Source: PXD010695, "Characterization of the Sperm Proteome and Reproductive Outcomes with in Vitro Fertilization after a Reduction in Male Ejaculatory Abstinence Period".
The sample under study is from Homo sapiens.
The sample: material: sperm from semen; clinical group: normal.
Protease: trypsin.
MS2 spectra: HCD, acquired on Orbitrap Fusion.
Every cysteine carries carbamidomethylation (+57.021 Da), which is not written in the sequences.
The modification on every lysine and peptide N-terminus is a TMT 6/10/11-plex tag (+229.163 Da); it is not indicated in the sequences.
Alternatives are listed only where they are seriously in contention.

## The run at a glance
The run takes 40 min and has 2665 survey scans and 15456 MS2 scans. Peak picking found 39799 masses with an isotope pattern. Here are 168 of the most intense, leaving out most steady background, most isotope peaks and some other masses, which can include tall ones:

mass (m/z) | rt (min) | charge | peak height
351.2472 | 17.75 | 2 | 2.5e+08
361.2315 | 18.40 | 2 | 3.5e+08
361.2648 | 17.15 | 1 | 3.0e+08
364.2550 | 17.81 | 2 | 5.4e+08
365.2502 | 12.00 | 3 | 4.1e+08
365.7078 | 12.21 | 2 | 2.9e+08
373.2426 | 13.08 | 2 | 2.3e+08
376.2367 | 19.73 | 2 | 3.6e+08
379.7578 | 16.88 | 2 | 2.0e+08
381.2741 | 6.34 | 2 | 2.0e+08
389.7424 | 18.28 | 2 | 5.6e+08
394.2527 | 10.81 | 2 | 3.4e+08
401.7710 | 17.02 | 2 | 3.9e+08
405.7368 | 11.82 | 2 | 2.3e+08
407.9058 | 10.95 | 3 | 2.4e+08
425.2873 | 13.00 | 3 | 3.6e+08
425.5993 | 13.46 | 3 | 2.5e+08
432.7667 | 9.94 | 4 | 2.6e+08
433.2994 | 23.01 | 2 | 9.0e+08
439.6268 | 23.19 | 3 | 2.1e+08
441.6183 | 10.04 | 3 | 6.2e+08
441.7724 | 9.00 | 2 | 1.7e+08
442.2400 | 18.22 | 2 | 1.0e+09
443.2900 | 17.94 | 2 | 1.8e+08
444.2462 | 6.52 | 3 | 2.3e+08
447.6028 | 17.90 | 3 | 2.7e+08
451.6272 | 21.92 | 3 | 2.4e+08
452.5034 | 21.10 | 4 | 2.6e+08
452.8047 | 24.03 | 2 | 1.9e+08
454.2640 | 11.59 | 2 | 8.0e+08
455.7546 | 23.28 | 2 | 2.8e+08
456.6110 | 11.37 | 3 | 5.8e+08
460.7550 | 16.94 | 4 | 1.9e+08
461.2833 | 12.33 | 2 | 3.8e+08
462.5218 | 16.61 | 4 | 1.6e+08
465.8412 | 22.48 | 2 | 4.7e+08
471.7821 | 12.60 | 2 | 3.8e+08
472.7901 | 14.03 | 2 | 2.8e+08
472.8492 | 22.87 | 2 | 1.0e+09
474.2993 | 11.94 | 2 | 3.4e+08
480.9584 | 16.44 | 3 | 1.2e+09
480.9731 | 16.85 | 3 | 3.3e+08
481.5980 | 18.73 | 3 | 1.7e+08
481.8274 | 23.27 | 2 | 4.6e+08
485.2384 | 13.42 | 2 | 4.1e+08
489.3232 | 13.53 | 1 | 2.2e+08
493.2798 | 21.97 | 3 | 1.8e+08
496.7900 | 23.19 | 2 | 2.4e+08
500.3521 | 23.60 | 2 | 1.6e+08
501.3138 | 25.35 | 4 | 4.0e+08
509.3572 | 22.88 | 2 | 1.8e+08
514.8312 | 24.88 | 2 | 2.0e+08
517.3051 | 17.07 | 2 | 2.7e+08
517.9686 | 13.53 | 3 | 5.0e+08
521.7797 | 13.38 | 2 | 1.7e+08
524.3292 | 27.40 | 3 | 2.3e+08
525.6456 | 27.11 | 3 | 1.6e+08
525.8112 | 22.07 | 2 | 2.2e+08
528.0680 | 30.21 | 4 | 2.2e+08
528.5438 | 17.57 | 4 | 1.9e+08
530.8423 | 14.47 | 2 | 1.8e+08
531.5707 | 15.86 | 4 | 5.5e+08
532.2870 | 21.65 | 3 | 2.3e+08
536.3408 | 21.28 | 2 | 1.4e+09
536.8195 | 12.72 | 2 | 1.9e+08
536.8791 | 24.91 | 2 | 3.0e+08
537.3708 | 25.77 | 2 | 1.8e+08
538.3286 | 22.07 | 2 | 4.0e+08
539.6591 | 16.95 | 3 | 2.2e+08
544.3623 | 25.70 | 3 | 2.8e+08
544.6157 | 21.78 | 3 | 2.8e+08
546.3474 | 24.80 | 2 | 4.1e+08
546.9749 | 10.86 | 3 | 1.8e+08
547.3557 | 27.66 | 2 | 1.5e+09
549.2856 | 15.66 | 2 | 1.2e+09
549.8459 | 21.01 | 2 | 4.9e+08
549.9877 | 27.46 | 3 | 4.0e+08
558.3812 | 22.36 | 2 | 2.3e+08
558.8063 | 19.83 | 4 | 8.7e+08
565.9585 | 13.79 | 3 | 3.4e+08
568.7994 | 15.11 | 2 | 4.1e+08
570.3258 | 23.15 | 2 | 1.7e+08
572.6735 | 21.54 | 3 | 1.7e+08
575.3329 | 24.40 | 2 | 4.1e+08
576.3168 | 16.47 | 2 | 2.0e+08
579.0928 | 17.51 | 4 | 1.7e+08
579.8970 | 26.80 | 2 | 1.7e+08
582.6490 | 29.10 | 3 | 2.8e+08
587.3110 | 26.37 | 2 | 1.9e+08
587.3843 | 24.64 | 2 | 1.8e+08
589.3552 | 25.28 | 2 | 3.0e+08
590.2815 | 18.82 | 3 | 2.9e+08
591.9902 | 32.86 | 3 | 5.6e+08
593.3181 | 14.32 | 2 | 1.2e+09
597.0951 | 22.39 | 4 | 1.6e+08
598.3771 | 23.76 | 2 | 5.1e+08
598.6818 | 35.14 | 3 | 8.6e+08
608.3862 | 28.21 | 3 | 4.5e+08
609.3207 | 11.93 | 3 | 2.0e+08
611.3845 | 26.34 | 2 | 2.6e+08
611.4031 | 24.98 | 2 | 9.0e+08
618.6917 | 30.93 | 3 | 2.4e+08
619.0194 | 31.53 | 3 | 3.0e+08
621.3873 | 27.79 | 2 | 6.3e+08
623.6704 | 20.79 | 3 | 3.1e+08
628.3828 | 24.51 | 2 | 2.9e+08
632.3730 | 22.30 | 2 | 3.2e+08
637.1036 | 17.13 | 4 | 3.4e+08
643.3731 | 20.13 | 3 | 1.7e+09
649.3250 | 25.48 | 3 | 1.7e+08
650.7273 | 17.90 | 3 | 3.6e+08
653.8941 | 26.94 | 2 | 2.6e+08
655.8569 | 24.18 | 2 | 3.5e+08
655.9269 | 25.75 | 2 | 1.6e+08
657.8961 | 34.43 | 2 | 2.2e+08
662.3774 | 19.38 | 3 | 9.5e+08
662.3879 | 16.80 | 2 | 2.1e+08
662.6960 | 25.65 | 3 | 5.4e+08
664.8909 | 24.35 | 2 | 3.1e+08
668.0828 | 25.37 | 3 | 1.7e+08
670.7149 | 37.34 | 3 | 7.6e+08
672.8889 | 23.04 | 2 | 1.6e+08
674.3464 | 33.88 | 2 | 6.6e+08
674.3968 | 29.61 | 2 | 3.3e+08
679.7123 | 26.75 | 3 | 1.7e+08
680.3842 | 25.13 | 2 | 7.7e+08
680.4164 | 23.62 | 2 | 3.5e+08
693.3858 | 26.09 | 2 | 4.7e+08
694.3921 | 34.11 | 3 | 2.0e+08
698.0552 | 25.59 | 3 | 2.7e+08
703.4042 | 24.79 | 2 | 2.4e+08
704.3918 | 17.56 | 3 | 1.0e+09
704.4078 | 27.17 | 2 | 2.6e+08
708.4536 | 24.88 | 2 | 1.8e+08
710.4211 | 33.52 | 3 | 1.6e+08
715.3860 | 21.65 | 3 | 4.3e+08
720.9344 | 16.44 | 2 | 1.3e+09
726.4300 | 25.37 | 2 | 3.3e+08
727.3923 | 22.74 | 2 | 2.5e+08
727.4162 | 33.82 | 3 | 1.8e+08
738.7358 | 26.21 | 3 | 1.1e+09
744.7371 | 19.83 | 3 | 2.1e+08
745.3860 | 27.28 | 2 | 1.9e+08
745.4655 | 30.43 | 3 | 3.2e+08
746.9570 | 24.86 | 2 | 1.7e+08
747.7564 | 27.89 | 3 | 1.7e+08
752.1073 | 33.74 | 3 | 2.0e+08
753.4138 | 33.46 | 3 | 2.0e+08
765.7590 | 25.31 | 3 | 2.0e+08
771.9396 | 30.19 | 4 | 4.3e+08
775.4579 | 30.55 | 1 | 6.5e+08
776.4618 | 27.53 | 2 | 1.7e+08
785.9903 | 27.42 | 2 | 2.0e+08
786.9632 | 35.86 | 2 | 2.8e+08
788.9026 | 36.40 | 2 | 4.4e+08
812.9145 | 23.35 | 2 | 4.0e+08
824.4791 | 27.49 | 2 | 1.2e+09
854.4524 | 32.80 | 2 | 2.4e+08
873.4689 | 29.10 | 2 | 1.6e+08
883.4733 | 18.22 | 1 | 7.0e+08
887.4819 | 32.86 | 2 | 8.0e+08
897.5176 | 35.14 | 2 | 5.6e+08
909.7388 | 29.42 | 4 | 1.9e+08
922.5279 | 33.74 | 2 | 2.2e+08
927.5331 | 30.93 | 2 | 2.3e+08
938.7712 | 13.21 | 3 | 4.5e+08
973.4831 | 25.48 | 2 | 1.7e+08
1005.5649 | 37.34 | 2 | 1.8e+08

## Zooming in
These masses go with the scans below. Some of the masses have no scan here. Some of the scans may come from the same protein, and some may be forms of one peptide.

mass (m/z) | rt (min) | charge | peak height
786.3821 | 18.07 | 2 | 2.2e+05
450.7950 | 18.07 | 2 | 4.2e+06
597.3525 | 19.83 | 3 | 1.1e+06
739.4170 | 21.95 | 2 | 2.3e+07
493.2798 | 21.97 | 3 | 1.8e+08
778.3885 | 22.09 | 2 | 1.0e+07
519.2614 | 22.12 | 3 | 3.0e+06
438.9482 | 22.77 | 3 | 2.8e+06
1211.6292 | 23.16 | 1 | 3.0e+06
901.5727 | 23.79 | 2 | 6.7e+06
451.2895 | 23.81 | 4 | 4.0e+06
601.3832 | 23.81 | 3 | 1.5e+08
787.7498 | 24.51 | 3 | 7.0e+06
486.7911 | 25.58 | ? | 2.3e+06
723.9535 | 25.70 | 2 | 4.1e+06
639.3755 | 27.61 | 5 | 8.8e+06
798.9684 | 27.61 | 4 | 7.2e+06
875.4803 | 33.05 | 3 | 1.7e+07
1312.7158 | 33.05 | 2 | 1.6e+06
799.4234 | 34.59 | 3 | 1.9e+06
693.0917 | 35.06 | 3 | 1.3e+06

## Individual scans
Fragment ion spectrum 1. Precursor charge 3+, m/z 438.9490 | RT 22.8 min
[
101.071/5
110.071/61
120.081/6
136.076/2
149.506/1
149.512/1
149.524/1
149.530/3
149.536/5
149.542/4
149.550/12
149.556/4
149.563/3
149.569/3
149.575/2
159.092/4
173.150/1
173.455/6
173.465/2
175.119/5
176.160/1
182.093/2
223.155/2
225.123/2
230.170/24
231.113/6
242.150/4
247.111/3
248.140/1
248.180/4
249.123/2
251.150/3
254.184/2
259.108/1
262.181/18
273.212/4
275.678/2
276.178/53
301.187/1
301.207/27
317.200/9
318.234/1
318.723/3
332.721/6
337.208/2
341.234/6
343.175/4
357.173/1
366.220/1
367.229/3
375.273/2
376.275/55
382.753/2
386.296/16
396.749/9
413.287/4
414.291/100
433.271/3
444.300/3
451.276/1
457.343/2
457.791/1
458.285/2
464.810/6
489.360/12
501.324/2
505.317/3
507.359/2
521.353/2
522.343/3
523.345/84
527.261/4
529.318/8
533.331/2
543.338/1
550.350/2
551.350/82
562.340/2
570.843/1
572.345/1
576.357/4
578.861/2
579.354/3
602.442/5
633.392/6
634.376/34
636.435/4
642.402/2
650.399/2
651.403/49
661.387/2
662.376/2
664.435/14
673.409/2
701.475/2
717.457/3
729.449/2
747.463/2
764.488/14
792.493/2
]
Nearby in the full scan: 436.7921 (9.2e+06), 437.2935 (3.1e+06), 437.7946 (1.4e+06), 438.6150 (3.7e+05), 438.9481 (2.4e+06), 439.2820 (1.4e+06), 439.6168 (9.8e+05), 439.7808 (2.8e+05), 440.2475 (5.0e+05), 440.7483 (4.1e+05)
Leading candidate: AIHLQFK (confidence 99%)
From: CCN family member 3 (CCN3, P48745)
Labelled peaks:
b2 414.291
y2 523.345
b3 551.350
H immonium 110.071
y1 376.275
b3^2 276.178
y3 651.403
y3-NH3 634.376
b1 301.207
tag ion 230.170
a2 386.296
y4 764.488
b4 664.435
b5^2 396.749
b4^2 332.721
F immonium 120.081
y3-H2O 633.392
Q immonium 101.071
int. LQ 242.150
a1 273.212
a4 636.435
precursor-NH3^3 433.271
int. IH 251.150
y4-NH3 747.463
int. IH-CO 223.155
b5 792.493
y5^2 451.276
y5^3 301.187

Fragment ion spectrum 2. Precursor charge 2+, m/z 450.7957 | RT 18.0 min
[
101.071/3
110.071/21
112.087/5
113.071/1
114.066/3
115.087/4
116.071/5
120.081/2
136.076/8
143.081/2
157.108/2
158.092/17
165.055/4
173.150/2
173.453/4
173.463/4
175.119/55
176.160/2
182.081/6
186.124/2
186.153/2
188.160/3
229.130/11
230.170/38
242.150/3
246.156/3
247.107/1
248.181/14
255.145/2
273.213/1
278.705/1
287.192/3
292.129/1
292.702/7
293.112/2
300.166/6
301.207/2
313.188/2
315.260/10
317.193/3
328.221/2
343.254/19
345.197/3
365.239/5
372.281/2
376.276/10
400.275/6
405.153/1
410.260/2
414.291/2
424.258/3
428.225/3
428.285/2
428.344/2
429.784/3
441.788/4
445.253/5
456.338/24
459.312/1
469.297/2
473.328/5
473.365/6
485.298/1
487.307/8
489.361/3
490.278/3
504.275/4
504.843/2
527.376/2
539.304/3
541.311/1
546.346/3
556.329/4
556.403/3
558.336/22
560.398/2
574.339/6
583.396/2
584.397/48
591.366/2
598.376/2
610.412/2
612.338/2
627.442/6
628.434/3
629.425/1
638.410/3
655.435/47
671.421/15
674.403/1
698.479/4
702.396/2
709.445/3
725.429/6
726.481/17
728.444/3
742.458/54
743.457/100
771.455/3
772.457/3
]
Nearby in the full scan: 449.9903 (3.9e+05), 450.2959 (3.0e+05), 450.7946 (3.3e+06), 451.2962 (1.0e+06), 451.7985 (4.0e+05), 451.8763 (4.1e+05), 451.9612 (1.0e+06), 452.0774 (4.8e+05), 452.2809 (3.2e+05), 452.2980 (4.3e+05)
Leading candidate: LAGLAAR (confidence 95%)
From: Aminomethyltransferase, mitochondrial (AMT, P48728)
Labelled peaks:
y1 175.119
b4 584.397
b5 655.435
tag ion 230.170
y6 558.336
b1 343.254
y1-NH3 158.092
y2-NH3 229.130
a1 315.260
y3-NH3 300.166
a5 627.442
R-NH3 immonium 112.087
precursor-H2O^2 441.788
int. AGL 242.150
y3 317.193
y2 246.156
a4 556.403
b2 414.291
y1-H2O 157.108
int. AGLA 313.188
y6-NH3 541.311

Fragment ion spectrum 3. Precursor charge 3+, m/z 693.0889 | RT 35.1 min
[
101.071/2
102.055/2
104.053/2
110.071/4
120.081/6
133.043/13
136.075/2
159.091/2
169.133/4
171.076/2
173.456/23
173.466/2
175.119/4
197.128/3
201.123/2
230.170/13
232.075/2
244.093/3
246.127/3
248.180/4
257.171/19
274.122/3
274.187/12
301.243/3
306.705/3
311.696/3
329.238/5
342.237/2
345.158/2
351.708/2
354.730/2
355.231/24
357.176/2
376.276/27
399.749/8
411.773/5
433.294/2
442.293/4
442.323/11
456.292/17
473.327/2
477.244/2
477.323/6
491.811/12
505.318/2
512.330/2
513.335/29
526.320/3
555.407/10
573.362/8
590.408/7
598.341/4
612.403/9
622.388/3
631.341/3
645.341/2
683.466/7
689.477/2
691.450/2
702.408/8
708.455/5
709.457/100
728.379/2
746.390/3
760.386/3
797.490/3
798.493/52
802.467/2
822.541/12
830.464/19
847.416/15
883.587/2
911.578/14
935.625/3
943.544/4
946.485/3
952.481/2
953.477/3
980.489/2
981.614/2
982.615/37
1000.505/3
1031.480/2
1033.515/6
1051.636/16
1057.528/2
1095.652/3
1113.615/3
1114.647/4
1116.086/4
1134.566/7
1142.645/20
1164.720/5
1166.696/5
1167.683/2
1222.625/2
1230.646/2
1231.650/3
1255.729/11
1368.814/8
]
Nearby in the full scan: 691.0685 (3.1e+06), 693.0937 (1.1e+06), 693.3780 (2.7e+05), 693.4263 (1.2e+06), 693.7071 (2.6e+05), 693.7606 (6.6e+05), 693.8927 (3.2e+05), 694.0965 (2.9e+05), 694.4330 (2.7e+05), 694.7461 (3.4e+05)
Leading candidate: VIIQDIACLLPVHK (confidence 90%)
From: GATOR2 complex protein WDR59 (WDR59, Q6PJI9)
Labelled peaks:
y4 709.457
b5 798.493
b7 982.615
y2 513.335
y1 376.276
y4^2 355.231
b8 1142.645
y2^2 257.171
b6 911.578
C(cam) immonium 133.043
tag ion 230.170
y5 822.541
b9 1255.729
b2 442.323
b3 555.407
y3 612.403
b10 1368.814
b4 683.466
y5^2 411.773
b1 329.238
y8 1166.696
a8 1114.647
H immonium 110.071
int. PV-CO 169.133
int. CL 274.122
int. QD 244.093
a1 301.243
int. CL-CO 246.127
int. PV 197.128
y6 935.625
y3^2 306.705
y7 1095.652
Q immonium 101.071
int. AC 232.075
int. IAC 345.158
a6 883.587
y4-H2O 691.450
int. IQD 357.176

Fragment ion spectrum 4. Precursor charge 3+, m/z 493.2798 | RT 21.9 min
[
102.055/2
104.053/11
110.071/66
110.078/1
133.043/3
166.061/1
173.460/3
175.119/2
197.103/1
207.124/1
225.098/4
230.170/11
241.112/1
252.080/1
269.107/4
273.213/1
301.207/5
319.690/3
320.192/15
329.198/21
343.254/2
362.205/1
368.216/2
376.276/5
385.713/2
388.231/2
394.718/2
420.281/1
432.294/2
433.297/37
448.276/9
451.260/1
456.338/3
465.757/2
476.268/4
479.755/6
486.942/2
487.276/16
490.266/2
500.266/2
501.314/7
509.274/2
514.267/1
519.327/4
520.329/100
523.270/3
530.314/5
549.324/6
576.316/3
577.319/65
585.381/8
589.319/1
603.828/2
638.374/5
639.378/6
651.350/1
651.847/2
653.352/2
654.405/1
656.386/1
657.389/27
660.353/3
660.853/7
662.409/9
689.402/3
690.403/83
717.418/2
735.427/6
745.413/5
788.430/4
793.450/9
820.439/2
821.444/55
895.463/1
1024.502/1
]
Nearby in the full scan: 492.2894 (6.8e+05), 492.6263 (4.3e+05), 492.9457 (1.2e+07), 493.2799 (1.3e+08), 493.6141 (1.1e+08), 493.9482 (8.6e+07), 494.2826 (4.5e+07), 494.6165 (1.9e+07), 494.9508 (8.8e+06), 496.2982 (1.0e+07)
Leading candidate: AFELMHSGK (confidence 99%)
From: Alcohol dehydrogenase class-3 (ADH5, P11766)
Labelled peaks:
y3 520.329
b4 690.403
H immonium 110.071
b3 577.319
b5 821.444
y2 433.297
y4 657.389
y4^2 329.198
precursor-H2O^3 487.276
y4-H2O^2 320.192
M immonium 104.053
tag ion 230.170
b2 448.276
a4 662.409
a5 793.450
y4-H2O 639.378
a3 549.324
b6^2 479.755
y1 376.276
b1 301.207
int. HS 225.098
int. MH 269.107
y5 788.430
b7^2 523.270
y5^2 394.718
y5-H2O^2 385.713
E immonium 102.055
int. MH-CO 241.112
a2 420.281
y8^2 589.319
int. HS-CO 197.103
a1 273.213
b7-H2O^2 514.267
y6^2 451.260

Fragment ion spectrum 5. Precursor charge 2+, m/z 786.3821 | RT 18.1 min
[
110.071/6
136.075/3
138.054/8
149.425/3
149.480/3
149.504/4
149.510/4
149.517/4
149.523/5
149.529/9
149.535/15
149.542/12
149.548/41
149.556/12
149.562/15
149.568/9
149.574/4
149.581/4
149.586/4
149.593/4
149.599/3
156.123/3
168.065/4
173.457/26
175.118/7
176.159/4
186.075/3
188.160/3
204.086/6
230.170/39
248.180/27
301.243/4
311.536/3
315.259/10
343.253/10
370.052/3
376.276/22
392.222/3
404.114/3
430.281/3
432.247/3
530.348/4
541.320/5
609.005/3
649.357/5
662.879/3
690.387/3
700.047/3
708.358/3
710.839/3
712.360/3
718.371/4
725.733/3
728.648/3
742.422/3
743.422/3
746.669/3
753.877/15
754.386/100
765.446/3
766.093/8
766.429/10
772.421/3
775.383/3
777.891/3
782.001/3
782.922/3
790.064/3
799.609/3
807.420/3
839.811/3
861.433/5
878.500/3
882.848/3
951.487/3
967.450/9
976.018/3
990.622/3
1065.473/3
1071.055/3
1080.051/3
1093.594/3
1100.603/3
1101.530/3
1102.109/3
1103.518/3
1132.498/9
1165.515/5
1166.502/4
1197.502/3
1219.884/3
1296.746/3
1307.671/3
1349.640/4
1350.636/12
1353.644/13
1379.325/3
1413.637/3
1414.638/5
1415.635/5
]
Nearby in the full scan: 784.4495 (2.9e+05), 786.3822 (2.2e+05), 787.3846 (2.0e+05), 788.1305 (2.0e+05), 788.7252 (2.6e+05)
Leading candidate: IM(+15.99)DCVGCDK (confidence 90%)
From: ERO1-like protein beta (ERO1B, Q86YB8)
Labelled peaks:
precursor-CH4SO^2 754.386
tag ion 230.170
y1 376.276
b1 343.253
a1 315.259
b8-CH4SO 1132.498
y6 967.450
b3-CH4SO 541.320
y8-CH4SO 1165.515
y5 807.420
y4 708.358

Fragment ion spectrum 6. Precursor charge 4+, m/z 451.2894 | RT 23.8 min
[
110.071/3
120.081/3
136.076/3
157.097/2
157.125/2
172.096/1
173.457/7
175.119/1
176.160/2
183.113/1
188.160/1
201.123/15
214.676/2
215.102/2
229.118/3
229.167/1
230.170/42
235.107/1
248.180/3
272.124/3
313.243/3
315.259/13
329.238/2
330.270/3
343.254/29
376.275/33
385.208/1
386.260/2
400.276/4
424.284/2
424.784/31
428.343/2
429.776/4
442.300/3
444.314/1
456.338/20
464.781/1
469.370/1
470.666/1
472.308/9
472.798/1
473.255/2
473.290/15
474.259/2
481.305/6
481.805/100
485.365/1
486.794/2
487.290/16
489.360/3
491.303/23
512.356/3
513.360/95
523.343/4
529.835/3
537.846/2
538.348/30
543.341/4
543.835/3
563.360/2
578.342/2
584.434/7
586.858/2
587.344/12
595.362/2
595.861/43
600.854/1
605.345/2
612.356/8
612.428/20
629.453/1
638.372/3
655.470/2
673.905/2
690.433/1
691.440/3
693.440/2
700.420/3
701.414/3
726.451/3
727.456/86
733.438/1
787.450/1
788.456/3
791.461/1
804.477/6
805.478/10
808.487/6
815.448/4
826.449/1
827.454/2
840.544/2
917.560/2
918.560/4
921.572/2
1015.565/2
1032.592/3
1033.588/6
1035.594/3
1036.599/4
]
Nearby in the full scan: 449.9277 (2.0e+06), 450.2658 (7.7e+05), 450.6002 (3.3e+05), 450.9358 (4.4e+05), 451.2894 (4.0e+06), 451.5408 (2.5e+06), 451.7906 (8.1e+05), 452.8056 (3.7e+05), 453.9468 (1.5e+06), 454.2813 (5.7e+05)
Leading candidate: IIGVDINKDK (confidence 99%)
From: Alcohol dehydrogenase class-3 (ADH5, P11766)
Labelled peaks:
y4^2 481.805
b3 513.360
b5 727.456
y6^2 595.861
tag ion 230.170
y1 376.275
y3^2 424.784
y5^2 538.348
b1 343.254
y2 491.303
b4 612.428
b2 456.338
int. DI-CO 201.123
y2-H2O 473.290
a1 315.259
y6-NH3^2 587.344
int. NK 472.308
a4 584.434
int. DINK 700.420
y5-NH3^2 529.835
int. DI 229.118
int. GVD 272.124
a2 428.343
b6 840.544
y6-H2O^2 586.858
int. GV 157.097
y8^2 673.905
int. VD 215.102
a3 485.365
int. IGVD 385.208
y4-H2O^2 472.798
int. NK-CO 444.314

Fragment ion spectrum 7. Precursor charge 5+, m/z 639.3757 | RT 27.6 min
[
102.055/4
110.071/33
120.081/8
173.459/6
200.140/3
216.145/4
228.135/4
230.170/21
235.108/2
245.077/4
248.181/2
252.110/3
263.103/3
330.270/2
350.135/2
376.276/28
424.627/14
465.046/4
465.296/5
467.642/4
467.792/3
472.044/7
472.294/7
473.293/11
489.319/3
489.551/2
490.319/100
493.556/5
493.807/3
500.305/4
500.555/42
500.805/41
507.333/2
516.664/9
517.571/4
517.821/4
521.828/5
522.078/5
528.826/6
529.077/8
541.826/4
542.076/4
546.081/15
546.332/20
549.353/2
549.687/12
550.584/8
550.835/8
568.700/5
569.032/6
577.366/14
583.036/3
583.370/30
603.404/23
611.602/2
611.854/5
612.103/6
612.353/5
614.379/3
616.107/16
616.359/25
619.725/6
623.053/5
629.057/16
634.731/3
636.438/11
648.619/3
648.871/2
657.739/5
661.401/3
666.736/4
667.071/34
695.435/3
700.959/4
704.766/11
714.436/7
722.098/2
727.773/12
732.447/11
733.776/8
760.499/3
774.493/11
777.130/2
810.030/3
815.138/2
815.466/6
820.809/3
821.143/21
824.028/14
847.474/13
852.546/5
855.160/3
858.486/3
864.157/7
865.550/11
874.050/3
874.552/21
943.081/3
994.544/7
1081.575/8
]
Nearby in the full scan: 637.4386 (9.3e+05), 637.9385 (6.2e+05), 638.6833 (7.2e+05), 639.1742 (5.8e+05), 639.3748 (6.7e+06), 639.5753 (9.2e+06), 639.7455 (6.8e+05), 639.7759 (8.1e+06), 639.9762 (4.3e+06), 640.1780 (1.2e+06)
Leading candidate: KIKVDEFVTHNLSFDEINK (confidence 99%)
From: Alcohol dehydrogenase class-3 (ADH5, P11766)
Labelled peaks:
y2 490.319
b11^3 667.071
H immonium 110.071
b9^3 583.370
y1 376.276
y3 603.404
b9^2 874.552
b15^3 821.143
tag ion 230.170
b10^3 629.057
b5^3 424.627
b8^2 824.028
y5 847.474
b8^3 549.687
y4 732.447
b5^2 636.438
b9-H2O^2 865.550
b12^3 704.766
y2-NH3 473.293
b7^2 774.493
b7^3 516.664
y7 1081.575
b13^3 733.776
F immonium 120.081
b16^3 864.157
y6 994.544
y4-H2O 714.436
b6^2 700.959
E immonium 102.055
b6^3 467.642
int. DE 245.077
int. NL 228.135
int. HN 252.110
int. NL-CO 200.140
b10^2 943.081
int. FD 263.103
int. SF 235.108
int. SFD 350.135

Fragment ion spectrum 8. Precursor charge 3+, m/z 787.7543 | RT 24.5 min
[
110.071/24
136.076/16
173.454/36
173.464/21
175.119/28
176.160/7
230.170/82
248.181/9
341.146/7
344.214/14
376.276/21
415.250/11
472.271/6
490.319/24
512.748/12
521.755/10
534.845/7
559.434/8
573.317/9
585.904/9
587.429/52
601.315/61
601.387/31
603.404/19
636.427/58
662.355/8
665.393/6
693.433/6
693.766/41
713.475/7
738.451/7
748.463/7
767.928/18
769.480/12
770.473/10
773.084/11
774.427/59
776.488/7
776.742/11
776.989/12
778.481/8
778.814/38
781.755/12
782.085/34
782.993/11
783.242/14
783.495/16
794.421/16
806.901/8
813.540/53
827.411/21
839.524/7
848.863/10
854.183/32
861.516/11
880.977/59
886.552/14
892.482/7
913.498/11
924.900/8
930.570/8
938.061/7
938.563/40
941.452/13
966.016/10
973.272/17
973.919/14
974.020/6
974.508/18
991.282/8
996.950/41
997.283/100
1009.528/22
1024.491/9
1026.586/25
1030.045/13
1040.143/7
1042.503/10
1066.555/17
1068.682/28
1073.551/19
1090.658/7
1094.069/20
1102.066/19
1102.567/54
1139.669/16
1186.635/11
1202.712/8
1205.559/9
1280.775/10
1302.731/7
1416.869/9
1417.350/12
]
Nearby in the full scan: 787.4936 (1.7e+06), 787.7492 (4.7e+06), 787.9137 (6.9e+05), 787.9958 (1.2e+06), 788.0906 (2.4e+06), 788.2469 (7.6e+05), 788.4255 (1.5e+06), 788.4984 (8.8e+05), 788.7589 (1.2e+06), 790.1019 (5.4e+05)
Leading candidate: NAGEPENTYILRPVFQQR (confidence 99%)
From: Dynein light chain Tctex-type protein 2B (DYNLT2B, Q8WW35)
Labelled peaks:
tag ion 230.170
b4 601.315
y14^2 880.977
y6 774.427
precursor-NH3^3 782.085
y1 175.119
y8-NH3 1026.586
y17^2 1009.528
b6 827.411
b17^2 1094.069
y12^2 767.928
y9-NH3 1139.669
Y immonium 136.076
b12^2 794.421
b1 344.214
b7 941.452
b16^2 1030.045
precursor-H2O^3 781.755
y7-NH3 913.498
b2 415.250
b8 1042.503
b15^2 966.016
b9 1205.559
b8-H2O 1024.491
a4 573.317
y10-NH3 1302.731
int. PEN 341.146
b14^2 892.482
b3 472.271

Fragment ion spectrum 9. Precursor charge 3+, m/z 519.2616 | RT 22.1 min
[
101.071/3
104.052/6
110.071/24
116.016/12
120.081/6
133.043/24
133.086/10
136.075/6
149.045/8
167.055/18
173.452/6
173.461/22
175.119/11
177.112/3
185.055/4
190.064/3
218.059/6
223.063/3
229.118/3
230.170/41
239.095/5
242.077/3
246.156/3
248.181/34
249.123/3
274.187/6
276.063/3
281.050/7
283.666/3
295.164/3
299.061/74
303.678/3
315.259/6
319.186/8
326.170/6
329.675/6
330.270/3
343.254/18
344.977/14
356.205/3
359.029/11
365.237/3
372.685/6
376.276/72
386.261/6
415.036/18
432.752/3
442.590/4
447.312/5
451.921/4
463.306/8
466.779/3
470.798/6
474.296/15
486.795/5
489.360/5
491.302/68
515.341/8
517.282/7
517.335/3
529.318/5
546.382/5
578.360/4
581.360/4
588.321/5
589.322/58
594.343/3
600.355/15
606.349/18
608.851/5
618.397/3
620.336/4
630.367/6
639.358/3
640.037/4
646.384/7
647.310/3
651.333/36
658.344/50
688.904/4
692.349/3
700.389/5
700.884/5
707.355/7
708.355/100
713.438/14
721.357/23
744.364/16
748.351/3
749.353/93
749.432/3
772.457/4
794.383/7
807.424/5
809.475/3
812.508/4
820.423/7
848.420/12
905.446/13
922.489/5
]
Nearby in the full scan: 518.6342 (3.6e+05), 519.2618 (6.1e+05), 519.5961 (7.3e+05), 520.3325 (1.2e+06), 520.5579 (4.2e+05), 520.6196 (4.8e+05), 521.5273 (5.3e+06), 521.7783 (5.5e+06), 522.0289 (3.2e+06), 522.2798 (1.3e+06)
Against scan 5, this peptide measures about 15.99 Da lighter. Recurring here: that scan's b1, y1, y4 and y5.
Leading candidate: IMDCVGCDK (confidence 99%)
From: ERO1-like protein beta (ERO1B, Q86YB8)
Labelled peaks:
y4 708.355
b4 749.353
y1 376.276
y2 491.302
b3 589.322
tag ion 230.170
y3 651.333
C(cam) immonium 133.043
a4 721.357
b1 343.254
b2 474.296
b6 905.446
b5 848.420
a5 820.423
y3^2 326.170
M immonium 104.052
int. GC 218.059
a1 315.259
y5 807.424
int. GC-CO 190.064
y2^2 246.156
int. DC 276.063

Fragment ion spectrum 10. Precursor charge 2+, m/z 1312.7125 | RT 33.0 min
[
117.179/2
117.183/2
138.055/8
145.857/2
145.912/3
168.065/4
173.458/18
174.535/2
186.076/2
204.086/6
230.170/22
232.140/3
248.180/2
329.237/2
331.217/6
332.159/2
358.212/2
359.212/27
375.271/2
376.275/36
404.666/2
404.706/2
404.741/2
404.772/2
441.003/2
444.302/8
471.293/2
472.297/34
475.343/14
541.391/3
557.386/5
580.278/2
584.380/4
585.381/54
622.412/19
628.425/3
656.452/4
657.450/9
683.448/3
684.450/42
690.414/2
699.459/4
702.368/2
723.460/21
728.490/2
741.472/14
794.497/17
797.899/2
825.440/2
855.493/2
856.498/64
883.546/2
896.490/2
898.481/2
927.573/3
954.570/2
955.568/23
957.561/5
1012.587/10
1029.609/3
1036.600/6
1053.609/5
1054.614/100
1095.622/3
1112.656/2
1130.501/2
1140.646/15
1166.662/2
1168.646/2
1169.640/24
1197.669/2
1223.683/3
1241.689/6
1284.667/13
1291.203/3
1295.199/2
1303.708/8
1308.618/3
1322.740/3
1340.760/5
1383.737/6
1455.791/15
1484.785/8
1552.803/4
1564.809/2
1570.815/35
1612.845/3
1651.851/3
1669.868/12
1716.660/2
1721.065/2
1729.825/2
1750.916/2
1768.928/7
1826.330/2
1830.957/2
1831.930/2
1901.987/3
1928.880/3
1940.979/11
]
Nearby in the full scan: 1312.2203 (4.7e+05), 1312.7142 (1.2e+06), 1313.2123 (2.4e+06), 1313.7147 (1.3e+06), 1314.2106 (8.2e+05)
Leading candidate: EILVGDVGQTVDDPYATFVK (confidence 99%)
From: Cofilin-1 (CFL1, P23528)
Labelled peaks:
y7 1054.614
b6 856.498
b3 585.381
b4 684.450
y1 376.275
b13 1570.815
b2 472.297
b1 359.212
y8 1169.640
b7 955.568
tag ion 230.170
y4 723.460
y3 622.412
y5 794.497
b9 1140.646
b12 1455.791
y2 475.343
b5 741.472
y9 1284.667
y13 1669.868
y16 1940.979
b8 1012.587
a2 444.302
y11 1484.785
precursor-H2O^2 1303.708
y14 1768.928
b10 1241.689
y7-H2O 1036.600
y10 1383.737
a1 331.217
y6 957.561
a3 557.386
b11 1340.760
b13-H2O 1552.803
a4 656.452
b10-H2O 1223.683
y12 1612.845
b11-H2O 1322.740
a7 927.573
y13-H2O 1651.851
a9 1112.656
int. PYATF 580.278
y14-H2O 1750.916
int. PYA 332.159

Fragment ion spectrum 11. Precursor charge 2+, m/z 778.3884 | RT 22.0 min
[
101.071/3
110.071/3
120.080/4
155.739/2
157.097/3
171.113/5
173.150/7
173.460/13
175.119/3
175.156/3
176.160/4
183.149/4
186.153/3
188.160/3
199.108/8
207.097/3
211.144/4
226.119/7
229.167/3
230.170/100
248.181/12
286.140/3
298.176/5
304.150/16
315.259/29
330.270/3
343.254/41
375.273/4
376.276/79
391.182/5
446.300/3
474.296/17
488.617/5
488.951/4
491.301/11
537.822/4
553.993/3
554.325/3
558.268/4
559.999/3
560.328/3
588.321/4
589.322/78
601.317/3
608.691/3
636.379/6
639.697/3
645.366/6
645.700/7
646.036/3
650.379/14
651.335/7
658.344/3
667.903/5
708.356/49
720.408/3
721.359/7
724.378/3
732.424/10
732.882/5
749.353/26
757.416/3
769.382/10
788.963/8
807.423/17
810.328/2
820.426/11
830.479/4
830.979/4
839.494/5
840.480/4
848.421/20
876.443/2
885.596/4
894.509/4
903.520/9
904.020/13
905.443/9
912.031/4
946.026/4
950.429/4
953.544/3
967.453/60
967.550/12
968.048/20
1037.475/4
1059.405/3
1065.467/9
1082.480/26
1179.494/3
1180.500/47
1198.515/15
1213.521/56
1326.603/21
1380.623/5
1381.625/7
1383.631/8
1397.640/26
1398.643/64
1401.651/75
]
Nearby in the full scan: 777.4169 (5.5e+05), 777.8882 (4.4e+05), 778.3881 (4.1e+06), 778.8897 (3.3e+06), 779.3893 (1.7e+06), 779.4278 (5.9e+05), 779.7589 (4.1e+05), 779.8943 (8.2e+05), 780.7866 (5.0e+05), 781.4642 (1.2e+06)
Same neutral mass as scan 9, at another charge and at about the same time. The peaks in common include scan 9's b4, b5, b6, y1, y2, y3, y4 and y5.
Leading candidate: IMDCVGCDK (confidence 99%)
From: ERO1-like protein beta (ERO1B, Q86YB8)
Labelled peaks:
tag ion 230.170
y1 376.276
b3 589.322
y6 967.453
y8 1213.521
y4 708.356
b8 1180.500
b1 343.254
a1 315.259
y7 1082.480
b4 749.353
b5 848.421
y5 807.423
b2 474.296
a5 820.426
y2 491.301
precursor-H2O^2 769.382
b7 1065.467
b6 905.443
y3 651.335
a4 721.359
a7 1037.475
y6-NH3 950.429
a2 446.300
int. VG 157.097

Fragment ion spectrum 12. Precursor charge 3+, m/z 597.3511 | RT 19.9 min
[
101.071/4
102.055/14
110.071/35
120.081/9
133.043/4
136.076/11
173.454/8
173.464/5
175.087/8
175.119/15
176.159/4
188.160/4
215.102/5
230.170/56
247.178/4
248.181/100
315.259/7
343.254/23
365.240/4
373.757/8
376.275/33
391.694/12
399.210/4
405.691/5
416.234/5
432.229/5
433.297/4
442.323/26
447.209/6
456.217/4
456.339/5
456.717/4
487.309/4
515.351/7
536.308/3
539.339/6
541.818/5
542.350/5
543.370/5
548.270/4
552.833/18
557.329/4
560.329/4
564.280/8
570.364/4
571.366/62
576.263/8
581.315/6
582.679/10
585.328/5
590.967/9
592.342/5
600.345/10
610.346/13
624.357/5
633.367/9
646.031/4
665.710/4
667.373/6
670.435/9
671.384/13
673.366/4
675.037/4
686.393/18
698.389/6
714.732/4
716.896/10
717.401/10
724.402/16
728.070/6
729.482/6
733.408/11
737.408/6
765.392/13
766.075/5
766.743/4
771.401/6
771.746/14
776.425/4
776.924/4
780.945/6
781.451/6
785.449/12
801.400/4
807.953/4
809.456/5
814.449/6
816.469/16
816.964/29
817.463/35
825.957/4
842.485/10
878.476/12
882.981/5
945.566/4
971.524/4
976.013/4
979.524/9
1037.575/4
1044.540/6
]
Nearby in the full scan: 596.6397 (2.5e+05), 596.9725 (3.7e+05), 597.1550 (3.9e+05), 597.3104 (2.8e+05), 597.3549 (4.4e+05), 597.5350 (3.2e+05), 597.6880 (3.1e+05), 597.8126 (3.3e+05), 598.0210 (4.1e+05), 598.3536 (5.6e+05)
Leading candidate: IIDDQTETIRK (confidence 99%)
From: Leucine-rich repeat and coiled-coil domain-containing protein 1 (LRRCC1, Q9C099)
Labelled peaks:
b3 571.366
tag ion 230.170
y1 376.275
b1 343.254
y7^2 552.833
b4 686.393
y10^2 724.402
E immonium 102.055
y8^2 610.346
y4^2 373.757
y2-NH3 515.351
a1 315.259
b7 1044.540
y4-NH3 729.482
b5 814.449
b2 456.339
a3 543.370
Q immonium 101.071
y4-NH3^2 365.240

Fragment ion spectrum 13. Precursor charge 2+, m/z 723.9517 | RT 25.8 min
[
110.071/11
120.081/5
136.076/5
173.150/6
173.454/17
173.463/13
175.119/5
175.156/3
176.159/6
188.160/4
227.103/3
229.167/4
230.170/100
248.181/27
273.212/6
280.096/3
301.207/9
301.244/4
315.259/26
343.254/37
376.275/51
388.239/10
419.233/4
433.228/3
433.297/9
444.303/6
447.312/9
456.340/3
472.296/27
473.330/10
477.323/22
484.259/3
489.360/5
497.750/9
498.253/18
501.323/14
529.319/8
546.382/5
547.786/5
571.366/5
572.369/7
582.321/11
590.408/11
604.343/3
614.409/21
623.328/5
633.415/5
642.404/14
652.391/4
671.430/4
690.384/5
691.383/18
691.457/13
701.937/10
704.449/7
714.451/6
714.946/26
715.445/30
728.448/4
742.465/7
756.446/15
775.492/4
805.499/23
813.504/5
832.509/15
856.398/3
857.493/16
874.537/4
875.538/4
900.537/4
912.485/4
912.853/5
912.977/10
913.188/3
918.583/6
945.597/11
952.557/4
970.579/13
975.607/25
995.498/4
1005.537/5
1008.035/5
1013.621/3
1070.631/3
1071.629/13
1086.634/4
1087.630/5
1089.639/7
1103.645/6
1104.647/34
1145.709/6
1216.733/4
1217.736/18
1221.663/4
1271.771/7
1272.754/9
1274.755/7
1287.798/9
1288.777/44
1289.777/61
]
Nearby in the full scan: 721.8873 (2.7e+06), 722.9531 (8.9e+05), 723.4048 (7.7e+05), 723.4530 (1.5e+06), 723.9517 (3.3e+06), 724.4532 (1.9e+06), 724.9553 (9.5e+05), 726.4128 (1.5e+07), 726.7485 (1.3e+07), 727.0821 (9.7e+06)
Leading candidate: IEGLNTLTK (confidence 99%)
From: Leucine-rich repeat and coiled-coil domain-containing protein 1 (LRRCC1, Q9C099)
Labelled peaks:
tag ion 230.170
y1 376.275
b1 343.254
y8 1104.647
precursor-NH3^2 715.445
b2 472.296
a1 315.259
precursor-H2O^2 714.946
y7 975.607
y5 805.499
y2 477.323
a4 614.409
b6 857.493
b5 756.446
b4 642.404
a3 501.323
b8 1071.629
y4 691.457
b7 970.579
y3 590.408
b3 529.319
y6 918.583
a2 444.303
y8-NH3 1087.630
y8-H2O 1086.634
a5 728.448

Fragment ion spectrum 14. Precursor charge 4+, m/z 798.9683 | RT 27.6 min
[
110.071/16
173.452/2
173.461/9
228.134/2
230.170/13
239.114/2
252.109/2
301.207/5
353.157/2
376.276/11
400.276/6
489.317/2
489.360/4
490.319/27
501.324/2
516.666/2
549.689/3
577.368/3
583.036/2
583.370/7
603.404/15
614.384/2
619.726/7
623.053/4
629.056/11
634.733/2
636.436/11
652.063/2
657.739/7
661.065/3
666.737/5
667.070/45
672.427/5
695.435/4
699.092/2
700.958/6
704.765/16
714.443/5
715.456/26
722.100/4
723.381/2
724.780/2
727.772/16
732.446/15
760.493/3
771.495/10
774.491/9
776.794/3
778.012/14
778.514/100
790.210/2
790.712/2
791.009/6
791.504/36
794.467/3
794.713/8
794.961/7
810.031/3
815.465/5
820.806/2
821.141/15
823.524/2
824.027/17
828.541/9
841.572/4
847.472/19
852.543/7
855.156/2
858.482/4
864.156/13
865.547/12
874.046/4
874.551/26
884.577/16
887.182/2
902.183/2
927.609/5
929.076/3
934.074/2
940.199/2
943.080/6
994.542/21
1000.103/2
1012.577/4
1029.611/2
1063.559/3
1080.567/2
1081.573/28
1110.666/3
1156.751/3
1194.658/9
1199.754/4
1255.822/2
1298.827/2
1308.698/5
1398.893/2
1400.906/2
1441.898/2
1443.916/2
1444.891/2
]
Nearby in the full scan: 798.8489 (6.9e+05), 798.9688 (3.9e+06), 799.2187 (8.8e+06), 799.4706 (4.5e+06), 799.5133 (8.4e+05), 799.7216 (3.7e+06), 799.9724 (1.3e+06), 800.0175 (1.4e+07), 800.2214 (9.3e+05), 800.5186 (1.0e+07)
Same neutral mass as scan 7, in a different charge state and at about the same time. Recurring here: that scan's b16^3, y1, y2, y3, y4, y5, y6 and y7.
Leading candidate: KIKVDEFVTHNLSFDEINK (confidence 99%)
From: Alcohol dehydrogenase class-3 (ADH5, P11766)
Labelled peaks:
b11^3 667.070
y7 1081.573
y2 490.319
b9^2 874.551
y6 994.542
y5 847.472
b8^2 824.027
b12^3 704.765
H immonium 110.071
y3 603.404
b15^3 821.141
y4 732.446
tag ion 230.170
b16^3 864.156
b9-H2O^2 865.547
b10^3 629.056
b5^2 636.436
y1 376.276
b7^2 774.491
y8 1194.658
precursor-NH3^4 794.713
precursor-NH3^4 13C 794.961
b9^3 583.370
b10^2 943.080
b6^2 700.958
y9 1308.698
b8^3 549.689
y7-H2O 1063.559
precursor-H2O^4 794.467
y10^2 723.381
b6 1400.906
b11^2 1000.103
b7^3 516.666
int. HN 252.109
int. NL 228.134
int. THN 353.157
b10-H2O^2 934.074
int. TH 239.114

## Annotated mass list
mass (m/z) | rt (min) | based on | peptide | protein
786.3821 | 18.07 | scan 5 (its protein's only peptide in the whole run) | IM(+15.99)DCVGCDK | ERO1B (rests on one peptide)
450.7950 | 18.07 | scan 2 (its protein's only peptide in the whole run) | LAGLAAR | AMT (rests on one peptide)
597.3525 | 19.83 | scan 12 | IIDDQTETIRK | LRRCC1
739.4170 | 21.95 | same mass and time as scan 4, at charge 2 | AFELMHSGK | ADH5
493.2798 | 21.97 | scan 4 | AFELMHSGK | ADH5
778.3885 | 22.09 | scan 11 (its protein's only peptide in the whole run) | IMDCVGCDK | ERO1B (rests on one peptide)
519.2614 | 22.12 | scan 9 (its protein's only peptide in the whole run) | IMDCVGCDK | ERO1B (rests on one peptide)
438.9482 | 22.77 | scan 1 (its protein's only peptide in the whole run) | AIHLQFK | CCN3 (rests on one peptide)
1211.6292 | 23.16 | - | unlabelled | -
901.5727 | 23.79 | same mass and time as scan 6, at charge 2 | IIGVDINKDK | ADH5
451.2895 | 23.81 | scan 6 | IIGVDINKDK | ADH5
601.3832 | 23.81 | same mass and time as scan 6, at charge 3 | IIGVDINKDK | ADH5
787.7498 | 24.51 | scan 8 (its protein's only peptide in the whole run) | NAGEPENTYILRPVFQQR | DYNLT2B (rests on one peptide)
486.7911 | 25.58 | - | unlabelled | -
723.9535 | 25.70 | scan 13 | IEGLNTLTK | LRRCC1
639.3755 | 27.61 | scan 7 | KIKVDEFVTHNLSFDEINK | ADH5
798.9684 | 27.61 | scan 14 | KIKVDEFVTHNLSFDEINK | ADH5
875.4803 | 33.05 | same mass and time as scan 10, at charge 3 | EILVGDVGQTVDDPYATFVK | CFL1
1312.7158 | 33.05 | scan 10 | EILVGDVGQTVDDPYATFVK | CFL1
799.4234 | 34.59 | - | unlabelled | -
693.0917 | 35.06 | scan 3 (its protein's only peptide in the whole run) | VIIQDIACLLPVHK | WDR59 (rests on one peptide)

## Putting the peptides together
- Scans 4, 6, 7 and 14: 3 peptides of Alcohol dehydrogenase class-3 (ADH5, P11766). These scans cover residues 219-228 and 339-366 of its 374 residues.
- Scans 12 and 13: 2 peptides of Leucine-rich repeat and coiled-coil domain-containing protein 1 (LRRCC1, Q9C099). These scans cover residues 80-88 and 818-828 of its 1032 residues.